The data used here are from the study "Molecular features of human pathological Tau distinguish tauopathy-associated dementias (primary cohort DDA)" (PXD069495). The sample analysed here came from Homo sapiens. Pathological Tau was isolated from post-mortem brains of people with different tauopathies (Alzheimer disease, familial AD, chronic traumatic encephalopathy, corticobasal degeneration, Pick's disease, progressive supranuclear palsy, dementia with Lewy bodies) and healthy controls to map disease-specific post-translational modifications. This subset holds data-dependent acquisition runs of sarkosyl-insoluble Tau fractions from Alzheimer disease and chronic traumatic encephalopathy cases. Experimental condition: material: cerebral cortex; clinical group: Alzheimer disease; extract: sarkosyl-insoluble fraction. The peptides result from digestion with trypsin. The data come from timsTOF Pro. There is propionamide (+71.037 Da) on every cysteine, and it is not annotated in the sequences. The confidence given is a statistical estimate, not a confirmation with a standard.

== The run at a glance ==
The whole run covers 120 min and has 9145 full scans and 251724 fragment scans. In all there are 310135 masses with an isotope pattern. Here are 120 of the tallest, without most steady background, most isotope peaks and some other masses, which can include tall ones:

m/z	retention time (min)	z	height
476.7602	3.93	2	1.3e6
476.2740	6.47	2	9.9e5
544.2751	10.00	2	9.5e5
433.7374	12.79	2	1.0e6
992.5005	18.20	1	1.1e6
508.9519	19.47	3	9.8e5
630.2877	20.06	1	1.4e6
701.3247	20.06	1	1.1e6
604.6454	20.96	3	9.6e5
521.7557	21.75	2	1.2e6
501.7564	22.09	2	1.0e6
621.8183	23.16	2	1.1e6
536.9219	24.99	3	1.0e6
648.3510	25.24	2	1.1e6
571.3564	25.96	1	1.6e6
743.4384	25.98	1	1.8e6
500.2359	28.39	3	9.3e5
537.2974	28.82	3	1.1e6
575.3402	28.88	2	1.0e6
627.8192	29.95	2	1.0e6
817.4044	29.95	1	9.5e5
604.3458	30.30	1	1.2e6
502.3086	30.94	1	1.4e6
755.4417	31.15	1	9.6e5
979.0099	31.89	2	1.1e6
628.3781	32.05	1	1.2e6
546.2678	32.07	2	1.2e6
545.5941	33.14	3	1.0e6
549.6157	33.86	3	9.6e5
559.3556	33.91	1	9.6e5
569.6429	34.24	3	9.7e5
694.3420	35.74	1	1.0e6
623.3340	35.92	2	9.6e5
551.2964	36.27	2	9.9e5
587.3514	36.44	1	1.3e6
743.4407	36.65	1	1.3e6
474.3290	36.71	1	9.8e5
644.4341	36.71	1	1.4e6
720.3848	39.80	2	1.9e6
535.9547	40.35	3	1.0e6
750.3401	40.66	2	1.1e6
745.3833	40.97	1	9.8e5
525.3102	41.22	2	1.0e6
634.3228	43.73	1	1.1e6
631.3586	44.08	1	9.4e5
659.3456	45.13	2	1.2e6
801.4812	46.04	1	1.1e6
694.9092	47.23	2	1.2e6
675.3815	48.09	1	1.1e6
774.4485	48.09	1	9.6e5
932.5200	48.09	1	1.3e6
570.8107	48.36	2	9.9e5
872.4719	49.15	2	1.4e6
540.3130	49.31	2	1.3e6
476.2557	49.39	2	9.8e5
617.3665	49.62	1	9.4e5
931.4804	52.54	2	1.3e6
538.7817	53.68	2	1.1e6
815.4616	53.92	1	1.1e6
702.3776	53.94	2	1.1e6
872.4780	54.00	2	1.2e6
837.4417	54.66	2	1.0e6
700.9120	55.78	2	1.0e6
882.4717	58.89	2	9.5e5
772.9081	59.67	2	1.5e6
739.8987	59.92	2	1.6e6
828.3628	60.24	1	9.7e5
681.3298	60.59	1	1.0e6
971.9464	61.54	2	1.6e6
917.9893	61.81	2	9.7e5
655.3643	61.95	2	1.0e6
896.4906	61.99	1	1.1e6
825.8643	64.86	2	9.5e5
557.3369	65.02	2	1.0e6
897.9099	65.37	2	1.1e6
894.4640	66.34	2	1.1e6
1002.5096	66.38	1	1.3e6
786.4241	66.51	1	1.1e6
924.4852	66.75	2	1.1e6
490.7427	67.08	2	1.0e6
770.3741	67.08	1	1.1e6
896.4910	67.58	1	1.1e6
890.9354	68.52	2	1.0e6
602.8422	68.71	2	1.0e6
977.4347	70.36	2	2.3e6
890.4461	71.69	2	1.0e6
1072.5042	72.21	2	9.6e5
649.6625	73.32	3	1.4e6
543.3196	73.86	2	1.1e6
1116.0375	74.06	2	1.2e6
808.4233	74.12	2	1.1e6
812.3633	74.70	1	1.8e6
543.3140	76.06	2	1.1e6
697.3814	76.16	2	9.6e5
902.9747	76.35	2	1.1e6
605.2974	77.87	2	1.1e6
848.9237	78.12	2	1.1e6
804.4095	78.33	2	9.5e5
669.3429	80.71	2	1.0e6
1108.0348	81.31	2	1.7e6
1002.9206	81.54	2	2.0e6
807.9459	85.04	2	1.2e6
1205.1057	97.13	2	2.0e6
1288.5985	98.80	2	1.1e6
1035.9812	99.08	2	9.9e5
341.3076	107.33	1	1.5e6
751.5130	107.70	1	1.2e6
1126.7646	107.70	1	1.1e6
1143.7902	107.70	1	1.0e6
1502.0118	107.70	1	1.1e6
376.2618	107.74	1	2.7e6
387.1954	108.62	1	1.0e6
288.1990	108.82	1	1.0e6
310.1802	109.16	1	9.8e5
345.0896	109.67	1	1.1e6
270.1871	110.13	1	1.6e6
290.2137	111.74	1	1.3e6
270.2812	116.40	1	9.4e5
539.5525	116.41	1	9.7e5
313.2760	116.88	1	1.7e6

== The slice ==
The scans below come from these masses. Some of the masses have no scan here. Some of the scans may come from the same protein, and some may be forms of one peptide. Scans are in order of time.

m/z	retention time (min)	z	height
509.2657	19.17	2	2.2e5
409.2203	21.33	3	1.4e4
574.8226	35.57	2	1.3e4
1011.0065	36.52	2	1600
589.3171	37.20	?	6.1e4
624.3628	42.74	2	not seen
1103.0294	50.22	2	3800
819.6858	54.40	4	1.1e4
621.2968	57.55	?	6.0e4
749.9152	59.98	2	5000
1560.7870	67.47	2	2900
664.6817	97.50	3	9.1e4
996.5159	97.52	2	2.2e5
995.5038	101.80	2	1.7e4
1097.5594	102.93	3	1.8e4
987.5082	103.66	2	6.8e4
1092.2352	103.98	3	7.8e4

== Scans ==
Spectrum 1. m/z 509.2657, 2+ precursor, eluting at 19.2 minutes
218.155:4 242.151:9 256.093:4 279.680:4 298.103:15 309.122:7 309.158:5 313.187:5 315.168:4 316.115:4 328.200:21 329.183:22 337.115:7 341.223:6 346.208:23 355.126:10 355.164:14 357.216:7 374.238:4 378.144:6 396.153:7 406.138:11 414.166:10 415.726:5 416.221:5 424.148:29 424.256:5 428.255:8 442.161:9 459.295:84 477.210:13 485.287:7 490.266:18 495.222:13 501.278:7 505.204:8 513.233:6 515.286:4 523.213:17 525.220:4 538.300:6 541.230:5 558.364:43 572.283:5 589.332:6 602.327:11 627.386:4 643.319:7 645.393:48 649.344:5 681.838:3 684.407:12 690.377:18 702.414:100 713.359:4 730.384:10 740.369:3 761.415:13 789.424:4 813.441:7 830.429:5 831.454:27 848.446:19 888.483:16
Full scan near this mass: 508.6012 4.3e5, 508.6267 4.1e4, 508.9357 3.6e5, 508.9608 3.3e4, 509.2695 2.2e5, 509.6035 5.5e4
Labelled peaks:
m/z 346.208: y3 +QAK
m/z 459.295: y4 +L
m/z 558.364: y5 +V
m/z 279.680: y5++
m/z 645.393: y6 +S
m/z 702.414: y7 +G
m/z 831.454: y8 +E
m/z 888.483: y9 +G
m/z 316.115: b3 +EGE
m/z 328.200: y3-H2O
m/z 329.183: y3-NH3
m/z 627.386: y6-H2O
m/z 684.407: y7-H2O
m/z 813.441: y8-H2O
m/z 298.103: b3-H2O
m/z 355.126: b4-H2O
m/z 442.161: b5-H2O
m/z 541.230: b6-H2O
m/z 242.151: internal-LQ
m/z 313.187: internal-LQA
m/z 357.216: internal-GSVL
Best hit: EGEGSVLQAK (99%)
Source protein: Major vault protein (MVP, Q14764)

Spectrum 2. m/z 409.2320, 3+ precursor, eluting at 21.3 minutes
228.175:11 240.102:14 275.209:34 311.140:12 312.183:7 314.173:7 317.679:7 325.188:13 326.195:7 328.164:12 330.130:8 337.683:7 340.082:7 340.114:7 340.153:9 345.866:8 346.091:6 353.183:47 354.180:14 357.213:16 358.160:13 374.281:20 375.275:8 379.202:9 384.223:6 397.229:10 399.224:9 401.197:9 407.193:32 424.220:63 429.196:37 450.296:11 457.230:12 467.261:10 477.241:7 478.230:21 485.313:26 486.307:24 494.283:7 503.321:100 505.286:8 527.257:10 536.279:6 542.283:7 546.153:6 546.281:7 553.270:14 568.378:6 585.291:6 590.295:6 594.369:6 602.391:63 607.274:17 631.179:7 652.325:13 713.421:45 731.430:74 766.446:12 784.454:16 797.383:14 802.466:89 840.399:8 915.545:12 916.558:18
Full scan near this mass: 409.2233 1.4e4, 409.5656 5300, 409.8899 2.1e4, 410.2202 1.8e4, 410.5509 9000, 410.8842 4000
Labelled peaks:
m/z 275.209: y2 +KK
m/z 374.281: y3 +V
m/z 503.321: y4 +E
m/z 602.391: y5 +V
m/z 731.430: y6 +E
m/z 802.466: y7 +A
m/z 915.545: y8 +L
m/z 311.140: b3 +AQQ(-nh3)
m/z 424.220: b4 +L
m/z 485.313: y4-H2O
m/z 713.421: y6-H2O
m/z 357.213: y6-H2O++
m/z 784.454: y7-H2O
m/z 505.286: y9-NH3++
m/z 407.193: b4-NH3
m/z 477.241: b5-H2O
m/z 478.230: b5-NH3
m/z 607.274: b6-NH3
m/z 314.173: internal-LAE
m/z 340.153: internal-EVE-H2O
m/z 353.183: internal-QQ(-nh3)L
m/z 358.160: internal-EVE
m/z 457.230: internal-EVEV
Best hit: AQQ(-nh3)LAEVEVKK (35%); or AQ(-nh3)QLAEVEVKK (35%); or something unlisted (30%)
Too few site-determining ions to place the modification firmly.
Source protein: Major vault protein (MVP, Q14764), if the peptide is right

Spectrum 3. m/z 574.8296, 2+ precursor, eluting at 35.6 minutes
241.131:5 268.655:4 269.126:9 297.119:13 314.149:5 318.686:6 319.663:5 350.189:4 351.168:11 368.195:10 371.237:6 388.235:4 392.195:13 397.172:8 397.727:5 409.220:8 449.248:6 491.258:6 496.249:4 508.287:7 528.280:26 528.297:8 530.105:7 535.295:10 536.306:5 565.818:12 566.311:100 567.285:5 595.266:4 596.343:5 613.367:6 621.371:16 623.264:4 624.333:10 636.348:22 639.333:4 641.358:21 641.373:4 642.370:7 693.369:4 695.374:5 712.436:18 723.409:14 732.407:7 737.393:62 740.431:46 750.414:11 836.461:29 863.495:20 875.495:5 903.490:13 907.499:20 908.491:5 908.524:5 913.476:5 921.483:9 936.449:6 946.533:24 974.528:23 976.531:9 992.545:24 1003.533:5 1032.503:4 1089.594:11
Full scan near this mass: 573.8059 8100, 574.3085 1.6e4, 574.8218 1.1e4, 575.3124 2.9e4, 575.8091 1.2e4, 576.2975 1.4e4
Labelled peaks:
m/z 409.220: y3 +YAR
m/z 508.287: y4 +V
m/z 621.371: y5 +L
m/z 750.414: y6 +E
m/z 863.495: y7 +L
m/z 992.545: y8 +E
m/z 528.280: b4
m/z 641.358: b5 +L
m/z 740.431: b6 +V
m/z 903.490: b7 +Y
m/z 974.528: b8 +A
m/z 392.195: y3-NH3
m/z 491.258: y4-NH3
m/z 732.407: y6-H2O
m/z 269.126: b2-NH3
m/z 624.333: b5-NH3
m/z 723.409: b6-NH3
m/z 371.237: a3
m/z 613.367: a5
m/z 712.436: a6
m/z 875.495: a7
m/z 946.533: a8
m/z 565.818: prec-H2O++
m/z 566.311: prec-NH3++
Best hit: RELELVYAR (99%)
Source protein: Major vault protein (MVP, Q14764)

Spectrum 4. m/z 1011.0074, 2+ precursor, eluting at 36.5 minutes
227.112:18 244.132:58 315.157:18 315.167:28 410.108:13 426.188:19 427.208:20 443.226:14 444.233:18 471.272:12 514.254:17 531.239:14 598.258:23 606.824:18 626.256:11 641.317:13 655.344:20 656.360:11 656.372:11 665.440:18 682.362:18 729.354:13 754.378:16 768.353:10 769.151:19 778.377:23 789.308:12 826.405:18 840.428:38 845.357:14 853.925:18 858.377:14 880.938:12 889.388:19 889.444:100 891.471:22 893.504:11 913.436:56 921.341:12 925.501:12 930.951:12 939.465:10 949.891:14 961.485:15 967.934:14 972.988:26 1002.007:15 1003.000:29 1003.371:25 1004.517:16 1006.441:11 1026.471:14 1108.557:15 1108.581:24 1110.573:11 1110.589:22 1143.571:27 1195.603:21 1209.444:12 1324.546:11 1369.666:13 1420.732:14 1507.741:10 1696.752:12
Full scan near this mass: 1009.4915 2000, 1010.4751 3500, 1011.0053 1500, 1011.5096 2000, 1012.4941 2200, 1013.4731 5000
Labelled peaks:
m/z 244.132: y2 +PQ
m/z 315.167: y3 +A
m/z 443.226: y4 +Q
m/z 514.254: y5 +A
m/z 729.354: y7 +QS
m/z 826.405: y8 +P
m/z 913.436: y9 +S
m/z 471.272: b5
m/z 655.344: b7 +PS
m/z 1108.581: b12
m/z 1195.603: b13 +S
m/z 1420.732: b15 +PQ
m/z 1507.741: b16 +S
m/z 754.378: b16++
m/z 853.925: b18++ +AQ
m/z 889.444: b19++ +A
m/z 880.938: b19-NH3++
m/z 1002.007: prec-H2O++
Best hit: RVASGPSPGEGISPQSAQAPQ (99%)
Source protein: Major vault protein (MVP, Q14764)

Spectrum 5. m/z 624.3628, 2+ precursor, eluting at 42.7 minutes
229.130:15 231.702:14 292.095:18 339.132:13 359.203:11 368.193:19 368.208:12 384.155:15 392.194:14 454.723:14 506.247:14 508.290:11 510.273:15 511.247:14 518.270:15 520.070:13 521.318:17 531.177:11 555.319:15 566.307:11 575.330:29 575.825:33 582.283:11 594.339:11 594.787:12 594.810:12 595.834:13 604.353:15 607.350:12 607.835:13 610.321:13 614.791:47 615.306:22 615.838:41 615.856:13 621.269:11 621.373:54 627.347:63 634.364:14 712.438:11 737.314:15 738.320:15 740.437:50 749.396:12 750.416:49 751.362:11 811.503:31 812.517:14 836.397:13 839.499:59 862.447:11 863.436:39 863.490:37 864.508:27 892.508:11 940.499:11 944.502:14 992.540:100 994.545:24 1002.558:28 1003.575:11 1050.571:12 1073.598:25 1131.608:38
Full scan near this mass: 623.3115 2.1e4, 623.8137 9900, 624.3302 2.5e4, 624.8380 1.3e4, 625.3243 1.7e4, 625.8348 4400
Compared with scan 3, this peptide measures about 99.07 Da heavier. Shared peaks include scan 3's y4, y5, y6, y7 and y8. Shifted by that mass: scan 3's b4 to 627.347 (b5 here), b5 to 740.437 (b6 here), b6 to 839.499 (b7 here), b7 to 1002.558 (b8 here), b8 to 1073.598 (b9 here).
Labelled peaks:
m/z 508.290: y4
m/z 621.373: y5 +L
m/z 750.416: y6 +E
m/z 863.490: y7 +L
m/z 992.540: y8 +E
m/z 627.347: b5
m/z 740.437: b6 +L
m/z 839.499: b7 +V
m/z 1002.558: b8 +Y
m/z 1073.598: b9 +A
m/z 229.130: y2-NH3
m/z 392.194: y3-NH3
m/z 604.353: y5-NH3
m/z 1131.608: y9-NH3
m/z 566.307: y9-NH3++
m/z 368.193: b3-NH3
m/z 610.321: b5-NH3
m/z 712.438: a6
m/z 811.503: a7
m/z 615.838: prec-NH3++
Best hit: VRELELVYAR (99%)
Source protein: Major vault protein (MVP, Q14764)

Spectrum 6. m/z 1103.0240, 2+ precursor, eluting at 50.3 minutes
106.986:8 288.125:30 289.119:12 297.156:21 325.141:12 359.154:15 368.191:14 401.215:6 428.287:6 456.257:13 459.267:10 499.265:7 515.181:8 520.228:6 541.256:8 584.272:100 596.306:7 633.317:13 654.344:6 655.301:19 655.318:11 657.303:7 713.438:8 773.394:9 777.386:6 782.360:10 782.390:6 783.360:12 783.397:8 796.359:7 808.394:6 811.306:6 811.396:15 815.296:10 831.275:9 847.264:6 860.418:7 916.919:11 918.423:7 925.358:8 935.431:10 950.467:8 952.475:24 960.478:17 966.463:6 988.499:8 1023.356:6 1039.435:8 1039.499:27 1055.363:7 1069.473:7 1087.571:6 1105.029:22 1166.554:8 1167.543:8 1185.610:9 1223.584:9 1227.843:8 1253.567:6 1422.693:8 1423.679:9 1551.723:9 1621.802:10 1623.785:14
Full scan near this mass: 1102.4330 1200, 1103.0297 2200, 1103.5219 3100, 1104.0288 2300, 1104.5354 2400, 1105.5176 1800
Labelled peaks:
m/z 359.154: y4
m/z 584.272: y6 +PQ
m/z 655.301: y7 +A
m/z 783.360: y8 +Q
m/z 1069.473: y11 +QSA
m/z 1166.554: y12 +P
m/z 1253.567: y13 +S
m/z 1423.679: y15 +GI
m/z 596.306: b7
m/z 782.360: b9 +GE
m/z 952.475: b11 +GI
m/z 1039.499: b12 +S
m/z 1422.693: b16
m/z 1621.802: b18 +QA
m/z 297.156: b4-H2O
m/z 368.191: internal-AQAP
Best hit: VASGPSPGEGISPQSAQAPQAPGD (90%)
Source protein: Major vault protein (MVP, Q14764)

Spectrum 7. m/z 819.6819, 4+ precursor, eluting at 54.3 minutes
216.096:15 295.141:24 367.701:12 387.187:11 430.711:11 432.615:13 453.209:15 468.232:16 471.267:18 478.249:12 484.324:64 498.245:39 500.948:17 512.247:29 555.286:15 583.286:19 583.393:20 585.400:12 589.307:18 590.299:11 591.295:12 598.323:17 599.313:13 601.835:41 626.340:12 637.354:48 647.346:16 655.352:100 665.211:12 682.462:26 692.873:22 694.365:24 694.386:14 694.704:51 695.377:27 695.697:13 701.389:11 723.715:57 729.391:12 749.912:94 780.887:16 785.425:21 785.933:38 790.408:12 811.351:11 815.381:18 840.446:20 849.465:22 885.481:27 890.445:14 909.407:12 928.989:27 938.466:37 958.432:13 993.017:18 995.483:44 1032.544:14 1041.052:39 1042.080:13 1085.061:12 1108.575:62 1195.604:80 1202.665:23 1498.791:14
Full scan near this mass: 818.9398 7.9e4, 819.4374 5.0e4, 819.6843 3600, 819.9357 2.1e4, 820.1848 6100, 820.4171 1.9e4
Relative to scan 4, the neutral mass is about 1254.70 Da heavier. The peaks in common include that scan's b5, b7, b12 and b13.
Labelled peaks:
m/z 484.324: y4
m/z 583.393: y5 +V
m/z 682.462: y6 +V
m/z 1202.665: y11
m/z 601.835: y11++
m/z 637.354: y12++ +A
m/z 701.389: y13++ +Q
m/z 1498.791: y14 +P
m/z 749.912: y14++
m/z 785.425: y15++ +A
m/z 849.465: y16++ +Q
m/z 1041.052: y20++
m/z 694.365: y20+++
m/z 471.267: b5
m/z 655.352: b7 +PS
m/z 938.466: b10 +PGE
m/z 995.483: b11 +G
m/z 498.245: b11++
m/z 1108.575: b12 +I
m/z 1195.604: b13 +S
m/z 692.873: y13-NH3++
m/z 840.446: y16-H2O++
m/z 1032.544: y20-NH3++
m/z 367.701: b8-H2O++
m/z 589.307: b13-H2O++
m/z 780.887: b17-H2O++
m/z 216.096: internal-QS
m/z 387.187: internal-EGIS
m/z 512.247: internal-PQSAQ
m/z 583.286: internal-PQSAQA
m/z 694.704: y20+++ 13C
m/z 785.933: y15++ 13C
Best hit: RVASGPSPGEGISPQSAQAPQAPGDNHVVPVLR (90%)
Source protein: Major vault protein (MVP, Q14764)

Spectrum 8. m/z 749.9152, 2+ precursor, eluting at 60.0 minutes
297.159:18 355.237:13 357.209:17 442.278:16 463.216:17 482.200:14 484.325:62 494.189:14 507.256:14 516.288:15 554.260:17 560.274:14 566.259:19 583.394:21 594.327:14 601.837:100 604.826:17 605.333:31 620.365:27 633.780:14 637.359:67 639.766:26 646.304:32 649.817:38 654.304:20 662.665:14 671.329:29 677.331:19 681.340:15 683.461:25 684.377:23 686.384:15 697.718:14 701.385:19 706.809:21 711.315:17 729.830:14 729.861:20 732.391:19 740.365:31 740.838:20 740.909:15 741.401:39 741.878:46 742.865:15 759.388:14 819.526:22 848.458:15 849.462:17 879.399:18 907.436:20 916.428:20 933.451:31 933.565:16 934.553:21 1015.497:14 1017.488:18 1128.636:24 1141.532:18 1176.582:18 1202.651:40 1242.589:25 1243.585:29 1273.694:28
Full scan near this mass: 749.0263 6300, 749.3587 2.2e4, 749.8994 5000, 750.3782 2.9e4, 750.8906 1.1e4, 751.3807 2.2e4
Relative to scan 7, the neutral mass is about 1776.88 Da lighter. The peaks in common include that scan's y4, y5, y11++, y12++ and y13++.
Labelled peaks:
m/z 484.325: y4
m/z 583.394: y5 +V
m/z 819.526: y7 +HV
m/z 933.565: y8 +N
m/z 601.837: y11++ +PGD
m/z 1273.694: y12 +A
m/z 637.359: y12++
m/z 701.385: y13++ +Q
m/z 297.159: b3 +PQA
m/z 566.259: b6 +PGD
m/z 916.428: b9 +NHV
m/z 1015.497: b10 +V
m/z 516.288: y9-NH3++
m/z 740.909: prec-H2O++
m/z 741.401: prec-NH3++
Best hit: PQAPGDNHVVPVLR (99%)
Source protein: Major vault protein (MVP, Q14764)

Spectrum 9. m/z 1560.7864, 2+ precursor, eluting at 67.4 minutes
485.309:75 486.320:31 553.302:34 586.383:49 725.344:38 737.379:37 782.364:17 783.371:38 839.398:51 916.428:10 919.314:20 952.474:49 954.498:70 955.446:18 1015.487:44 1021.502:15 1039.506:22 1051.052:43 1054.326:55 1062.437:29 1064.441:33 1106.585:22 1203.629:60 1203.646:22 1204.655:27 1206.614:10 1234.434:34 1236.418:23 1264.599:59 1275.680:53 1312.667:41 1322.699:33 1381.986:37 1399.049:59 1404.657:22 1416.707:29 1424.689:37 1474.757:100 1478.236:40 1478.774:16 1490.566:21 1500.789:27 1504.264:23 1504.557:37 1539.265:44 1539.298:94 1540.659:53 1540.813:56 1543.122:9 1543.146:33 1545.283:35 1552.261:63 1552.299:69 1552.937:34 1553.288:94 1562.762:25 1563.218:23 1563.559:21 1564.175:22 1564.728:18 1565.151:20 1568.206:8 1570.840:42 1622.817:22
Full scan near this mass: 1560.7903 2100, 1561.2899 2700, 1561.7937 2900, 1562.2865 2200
Labelled peaks:
m/z 1106.585: y10
m/z 1203.646: y11 +P
m/z 1570.840: y15
m/z 782.364: b9
m/z 839.398: b10 +G
m/z 952.474: b11 +I
m/z 1039.506: b12 +S
m/z 1264.599: b14 +PQ
m/z 1021.502: b12-H2O
m/z 1404.657: b16-H2O
m/z 1552.261: prec-NH3++
m/z 1204.655: y11 13C
Best hit: VASGPSPGEGISPQSAQAPQAPGDN(deam)HVVPVLR (35%); or something unlisted (65%)
Source protein: Major vault protein (MVP, Q14764), if the peptide is right

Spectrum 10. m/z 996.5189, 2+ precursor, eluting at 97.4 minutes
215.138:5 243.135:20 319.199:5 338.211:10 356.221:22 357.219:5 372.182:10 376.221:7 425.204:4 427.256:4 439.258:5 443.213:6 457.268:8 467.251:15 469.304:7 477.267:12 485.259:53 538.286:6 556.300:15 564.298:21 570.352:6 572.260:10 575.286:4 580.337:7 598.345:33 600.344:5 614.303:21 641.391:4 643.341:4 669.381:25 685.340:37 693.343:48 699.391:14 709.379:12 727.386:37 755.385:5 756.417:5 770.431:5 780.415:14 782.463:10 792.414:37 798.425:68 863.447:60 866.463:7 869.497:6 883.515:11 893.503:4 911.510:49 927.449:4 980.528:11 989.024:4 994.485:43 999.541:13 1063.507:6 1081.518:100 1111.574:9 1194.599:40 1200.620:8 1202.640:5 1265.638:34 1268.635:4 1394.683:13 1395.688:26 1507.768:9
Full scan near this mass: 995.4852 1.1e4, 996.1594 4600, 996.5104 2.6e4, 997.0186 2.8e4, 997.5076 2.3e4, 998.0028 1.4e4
Labelled peaks:
m/z 319.199: y3 +TAK
m/z 376.221: y4 +G
m/z 477.267: y5 +T
m/z 564.298: y6 +S
m/z 693.343: y7 +E
m/z 792.414: y8 +V
m/z 863.447: y9 +A
m/z 994.485: y10 +M
m/z 1081.518: y11 +S
m/z 1194.599: y12 +L
m/z 1265.638: y13 +A
m/z 1394.683: y14 +E
m/z 1507.768: y15 +L
m/z 243.135: b2 +EL
m/z 356.221: b3 +L
m/z 485.259: b4 +E
m/z 598.345: b5 +L
m/z 727.386: b6 +E
m/z 798.425: b7 +A
m/z 911.510: b8 +L
m/z 1200.620: b11 +SMA
m/z 1063.507: y11-H2O
m/z 338.211: b3-H2O
m/z 467.251: b4-H2O
m/z 580.337: b5-H2O
m/z 709.379: b6-H2O
m/z 780.415: b7-H2O
m/z 893.503: b8-H2O
m/z 980.528: b9-H2O
m/z 1111.574: b10-H2O
m/z 215.138: a2
m/z 457.268: a4
m/z 570.352: a5
m/z 699.391: a6
m/z 770.431: a7
m/z 883.515: a8
m/z 427.256: internal-LEAL
m/z 443.213: internal-ELEA
m/z 469.304: internal-LLEL
Best hit: ELLELEALSMAVESTGTAK (99%)
Source protein: Major vault protein (MVP, Q14764)

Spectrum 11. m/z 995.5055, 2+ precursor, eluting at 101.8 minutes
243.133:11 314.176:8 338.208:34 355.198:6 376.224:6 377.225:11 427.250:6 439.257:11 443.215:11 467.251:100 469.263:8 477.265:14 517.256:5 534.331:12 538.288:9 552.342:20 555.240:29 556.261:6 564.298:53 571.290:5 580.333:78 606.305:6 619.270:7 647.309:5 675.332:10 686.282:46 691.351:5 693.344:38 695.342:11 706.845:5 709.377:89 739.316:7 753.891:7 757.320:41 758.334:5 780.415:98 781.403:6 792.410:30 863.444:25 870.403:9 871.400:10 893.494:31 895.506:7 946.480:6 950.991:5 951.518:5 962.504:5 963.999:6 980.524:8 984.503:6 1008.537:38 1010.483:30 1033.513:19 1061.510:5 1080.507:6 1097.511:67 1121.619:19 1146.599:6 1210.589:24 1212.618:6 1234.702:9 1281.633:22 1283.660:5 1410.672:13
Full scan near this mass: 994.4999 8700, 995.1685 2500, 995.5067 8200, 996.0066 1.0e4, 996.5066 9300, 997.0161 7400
Compared with scan 10, the neutral mass is about 2.03 Da lighter. The peaks in common include that scan's y4, y5, y6, y7, y8 and y9.
Labelled peaks:
m/z 376.224: y4
m/z 477.265: y5 +T
m/z 564.298: y6 +S
m/z 693.344: y7 +E
m/z 792.410: y8 +V
m/z 863.444: y9 +A
m/z 1010.483: y10 +M(ox)
m/z 1097.511: y11 +S
m/z 1210.589: y12 +L
m/z 1281.633: y13 +A
m/z 1410.672: y14 +E
m/z 338.208: b3 +(pyro)-ELL
m/z 467.251: b4 +E
m/z 580.333: b5 +L
m/z 709.377: b6 +E
m/z 780.415: b7 +A
m/z 893.494: b8 +L
m/z 980.524: b9 +S
m/z 675.332: y7-H2O
m/z 946.480: y10-CH4SO
m/z 1033.513: y11-CH4SO
m/z 1146.599: y12-CH4SO
m/z 962.504: b9-H2O
m/z 439.257: a4
m/z 552.342: a5
m/z 243.133: internal-LE
m/z 443.215: internal-ELEA
Best hit: (pyro)-ELLELEALSM(ox)AVESTGTAK (75%); or something unlisted (25%)
Source protein: Major vault protein (MVP, Q14764), if the peptide is right

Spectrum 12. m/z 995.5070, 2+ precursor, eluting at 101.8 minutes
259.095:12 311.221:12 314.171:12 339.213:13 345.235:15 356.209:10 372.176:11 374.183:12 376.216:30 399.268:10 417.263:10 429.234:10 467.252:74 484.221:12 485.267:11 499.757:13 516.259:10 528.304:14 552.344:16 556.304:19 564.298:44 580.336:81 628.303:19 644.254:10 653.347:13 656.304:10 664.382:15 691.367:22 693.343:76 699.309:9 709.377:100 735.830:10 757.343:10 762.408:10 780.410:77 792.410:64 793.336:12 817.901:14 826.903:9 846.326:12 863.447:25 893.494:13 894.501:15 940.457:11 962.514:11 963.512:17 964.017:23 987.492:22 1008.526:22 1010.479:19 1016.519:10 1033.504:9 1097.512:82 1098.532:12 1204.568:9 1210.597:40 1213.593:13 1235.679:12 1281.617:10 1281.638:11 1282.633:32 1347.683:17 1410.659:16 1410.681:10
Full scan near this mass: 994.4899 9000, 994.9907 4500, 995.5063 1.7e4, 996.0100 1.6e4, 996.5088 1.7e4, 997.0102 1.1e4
Relative to scan 10, this peptide measures about 2.02 Da lighter. Recurring here: that scan's y4, y6, y7, y8 and y9.
Labelled peaks:
m/z 376.216: y4
m/z 564.298: y6 +ST
m/z 693.343: y7 +E
m/z 792.410: y8 +V
m/z 863.447: y9 +A
m/z 1010.479: y10 +M(ox)
m/z 1097.512: y11 +S
m/z 1210.597: y12 +L
m/z 1281.638: y13 +A
m/z 1410.681: y14 +E
m/z 826.903: y16++ +EL
m/z 467.252: b4
m/z 580.336: b5 +L
m/z 709.377: b6 +E
m/z 780.410: b7 +A
m/z 893.494: b8 +L
m/z 817.901: y16-H2O++
m/z 691.367: b6-H2O
m/z 762.408: b7-H2O
m/z 962.514: b9-H2O
m/z 963.512: prec-CH4SO++
m/z 314.171: internal-LEA
m/z 372.176: internal-ELE
m/z 964.017: prec-CH4SO++ 13C
Best hit: (pyro)-ELLELEALSM(ox)AVESTGTAK (75%); or something unlisted (25%)
Source protein: Major vault protein (MVP, Q14764), if the peptide is right

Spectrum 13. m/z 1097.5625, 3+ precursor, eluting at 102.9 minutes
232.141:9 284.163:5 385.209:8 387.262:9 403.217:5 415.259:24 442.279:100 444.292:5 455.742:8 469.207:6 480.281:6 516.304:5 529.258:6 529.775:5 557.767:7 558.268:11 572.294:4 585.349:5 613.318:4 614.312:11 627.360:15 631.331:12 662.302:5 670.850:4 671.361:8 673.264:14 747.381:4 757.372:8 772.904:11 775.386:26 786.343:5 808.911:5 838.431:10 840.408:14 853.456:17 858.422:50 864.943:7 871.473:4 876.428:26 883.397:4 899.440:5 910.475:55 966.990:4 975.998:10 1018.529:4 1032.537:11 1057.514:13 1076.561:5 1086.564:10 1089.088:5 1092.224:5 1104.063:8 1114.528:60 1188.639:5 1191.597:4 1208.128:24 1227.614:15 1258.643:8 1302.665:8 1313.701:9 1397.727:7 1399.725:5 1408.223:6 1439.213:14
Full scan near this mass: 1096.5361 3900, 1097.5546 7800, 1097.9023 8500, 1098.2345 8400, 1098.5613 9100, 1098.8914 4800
Labelled peaks:
m/z 232.141: y2 +GR
m/z 442.279: y4 +PL
m/z 627.360: y6 +GQ
m/z 853.456: y8 +PE
m/z 910.475: y9 +G
m/z 455.742: y9++
m/z 1057.514: y10 +M(ox)
m/z 529.258: y10++
m/z 1114.528: y11 +G
m/z 557.767: y11++
m/z 1227.614: y12 +L
m/z 614.312: y12++
m/z 670.850: y13++ +L
m/z 1397.727: y14 +G
m/z 772.904: y15++ +F
m/z 1208.128: y23++
m/z 1258.643: y24++ +T
m/z 415.259: b4
m/z 516.304: b5 +T
m/z 631.331: b6 +D
m/z 775.386: b8 +GS
m/z 876.428: b9 +T
m/z 1086.564: b11 +PI
m/z 1313.701: b13 +NL
m/z 284.163: b3-H2O
m/z 613.318: b6-H2O
m/z 757.372: b8-H2O
m/z 858.422: b9-H2O
m/z 387.262: a4
Best hit: STLITDGSTPINLFNTAFGLLGM(ox)GPEGQPLGR (99%)
Source protein: Major vault protein (MVP, Q14764)

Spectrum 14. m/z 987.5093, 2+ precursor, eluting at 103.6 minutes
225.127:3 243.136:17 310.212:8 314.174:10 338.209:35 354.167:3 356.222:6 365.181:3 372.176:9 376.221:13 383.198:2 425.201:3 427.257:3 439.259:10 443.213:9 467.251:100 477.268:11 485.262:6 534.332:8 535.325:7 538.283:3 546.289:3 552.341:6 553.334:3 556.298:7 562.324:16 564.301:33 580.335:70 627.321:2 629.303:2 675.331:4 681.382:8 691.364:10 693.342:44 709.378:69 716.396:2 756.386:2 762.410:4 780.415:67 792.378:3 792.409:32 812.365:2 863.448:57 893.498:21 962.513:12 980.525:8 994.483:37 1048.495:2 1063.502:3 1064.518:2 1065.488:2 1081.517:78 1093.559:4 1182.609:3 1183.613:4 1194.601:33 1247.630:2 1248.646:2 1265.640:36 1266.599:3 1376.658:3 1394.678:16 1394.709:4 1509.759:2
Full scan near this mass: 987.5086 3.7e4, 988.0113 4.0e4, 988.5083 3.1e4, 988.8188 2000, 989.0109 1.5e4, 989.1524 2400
Labelled peaks: no assignments
Best hit: none found

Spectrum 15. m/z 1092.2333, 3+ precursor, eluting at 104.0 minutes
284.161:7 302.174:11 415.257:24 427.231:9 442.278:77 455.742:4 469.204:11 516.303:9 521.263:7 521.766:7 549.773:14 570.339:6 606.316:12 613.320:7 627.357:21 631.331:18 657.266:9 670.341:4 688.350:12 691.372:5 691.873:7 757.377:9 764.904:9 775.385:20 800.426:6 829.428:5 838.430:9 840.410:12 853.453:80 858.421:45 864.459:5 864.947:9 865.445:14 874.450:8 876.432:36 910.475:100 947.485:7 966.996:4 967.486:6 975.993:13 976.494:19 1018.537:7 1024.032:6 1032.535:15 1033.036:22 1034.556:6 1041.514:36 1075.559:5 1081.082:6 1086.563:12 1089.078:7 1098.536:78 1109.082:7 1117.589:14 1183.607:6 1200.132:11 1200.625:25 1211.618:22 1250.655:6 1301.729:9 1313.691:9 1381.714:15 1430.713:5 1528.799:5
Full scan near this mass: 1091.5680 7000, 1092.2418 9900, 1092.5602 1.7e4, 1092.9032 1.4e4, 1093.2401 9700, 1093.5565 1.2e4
Relative to scan 13, the neutral mass is about 15.99 Da lighter. Recurring here: that scan's b9, b11, b13, y4, y6, y8, y9 and y9++. Shifted by that mass, divided by the ion's charge: that scan's y10 to 1041.514, y10++ to 521.263, y11 to 1098.536, y11++ to 549.773, y12 to 1211.618.
Labelled peaks:
m/z 442.278: y4
m/z 570.339: y5 +Q
m/z 627.357: y6 +G
m/z 853.453: y8 +PE
m/z 427.231: y8++
m/z 910.475: y9 +G
m/z 455.742: y9++
m/z 1041.514: y10 +M
m/z 521.263: y10++
m/z 1098.536: y11 +G
m/z 549.773: y11++
m/z 1211.618: y12 +L
m/z 606.316: y12++
m/z 1381.714: y14 +GL
m/z 691.372: y14++
m/z 1528.799: y15 +F
m/z 764.904: y15++
m/z 800.426: y16++ +A
m/z 1200.132: y23++
m/z 1250.655: y24++ +T
m/z 1430.713: y28++
m/z 302.174: b3 +STL
m/z 415.257: b4 +I
m/z 516.303: b5 +T
m/z 631.331: b6 +D
m/z 688.350: b7 +G
m/z 775.385: b8 +S
m/z 876.432: b9 +T
m/z 1086.563: b11 +PI
m/z 1200.625: b12 +N
m/z 1313.691: b13 +L
m/z 284.161: b3-H2O
m/z 613.320: b6-H2O
m/z 670.341: b7-H2O
m/z 757.377: b8-H2O
m/z 858.421: b9-H2O
m/z 521.766: y10++ 13C
m/z 691.873: y14++ 13C
Best hit: STLITDGSTPINLFNTAFGLLGMGPEGQPLGR (99%)
Source protein: Major vault protein (MVP, Q14764)

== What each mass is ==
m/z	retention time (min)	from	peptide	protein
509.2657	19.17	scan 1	EGEGSVLQAK	MVP
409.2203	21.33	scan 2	AQQ(-nh3)LAEVEVKK (only a guess)	MVP, if the peptide is right
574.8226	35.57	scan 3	RELELVYAR	MVP
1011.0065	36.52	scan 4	RVASGPSPGEGISPQSAQAPQ	MVP
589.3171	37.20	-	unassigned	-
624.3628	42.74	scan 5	VRELELVYAR	MVP
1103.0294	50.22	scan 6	VASGPSPGEGISPQSAQAPQAPGD	MVP
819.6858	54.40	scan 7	RVASGPSPGEGISPQSAQAPQAPGDNHVVPVLR	MVP
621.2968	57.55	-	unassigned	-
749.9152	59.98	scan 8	PQAPGDNHVVPVLR	MVP
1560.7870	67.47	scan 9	VASGPSPGEGISPQSAQAPQAPGDN(deam)HVVPVLR (only a guess)	MVP, if the peptide is right
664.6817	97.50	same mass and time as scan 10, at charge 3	ELLELEALSMAVESTGTAK	MVP
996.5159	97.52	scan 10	ELLELEALSMAVESTGTAK	MVP
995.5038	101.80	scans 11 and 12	(pyro)-ELLELEALSM(ox)AVESTGTAK (uncertain)	MVP, if the peptide is right
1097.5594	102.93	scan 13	STLITDGSTPINLFNTAFGLLGM(ox)GPEGQPLGR	MVP
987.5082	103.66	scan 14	unassigned	-
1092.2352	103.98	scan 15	STLITDGSTPINLFNTAFGLLGMGPEGQPLGR	MVP

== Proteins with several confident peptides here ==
- Scans 1, 3, 4, 5, 6, 7, 8, 10, 13 and 15: 9 peptides of Major vault protein (MVP, Q14764). These scans cover residues 705-723, 736-745, 765-774 and 829-893 of its 893 residues. Scans 2, 9, 11 and 12 may belong here too.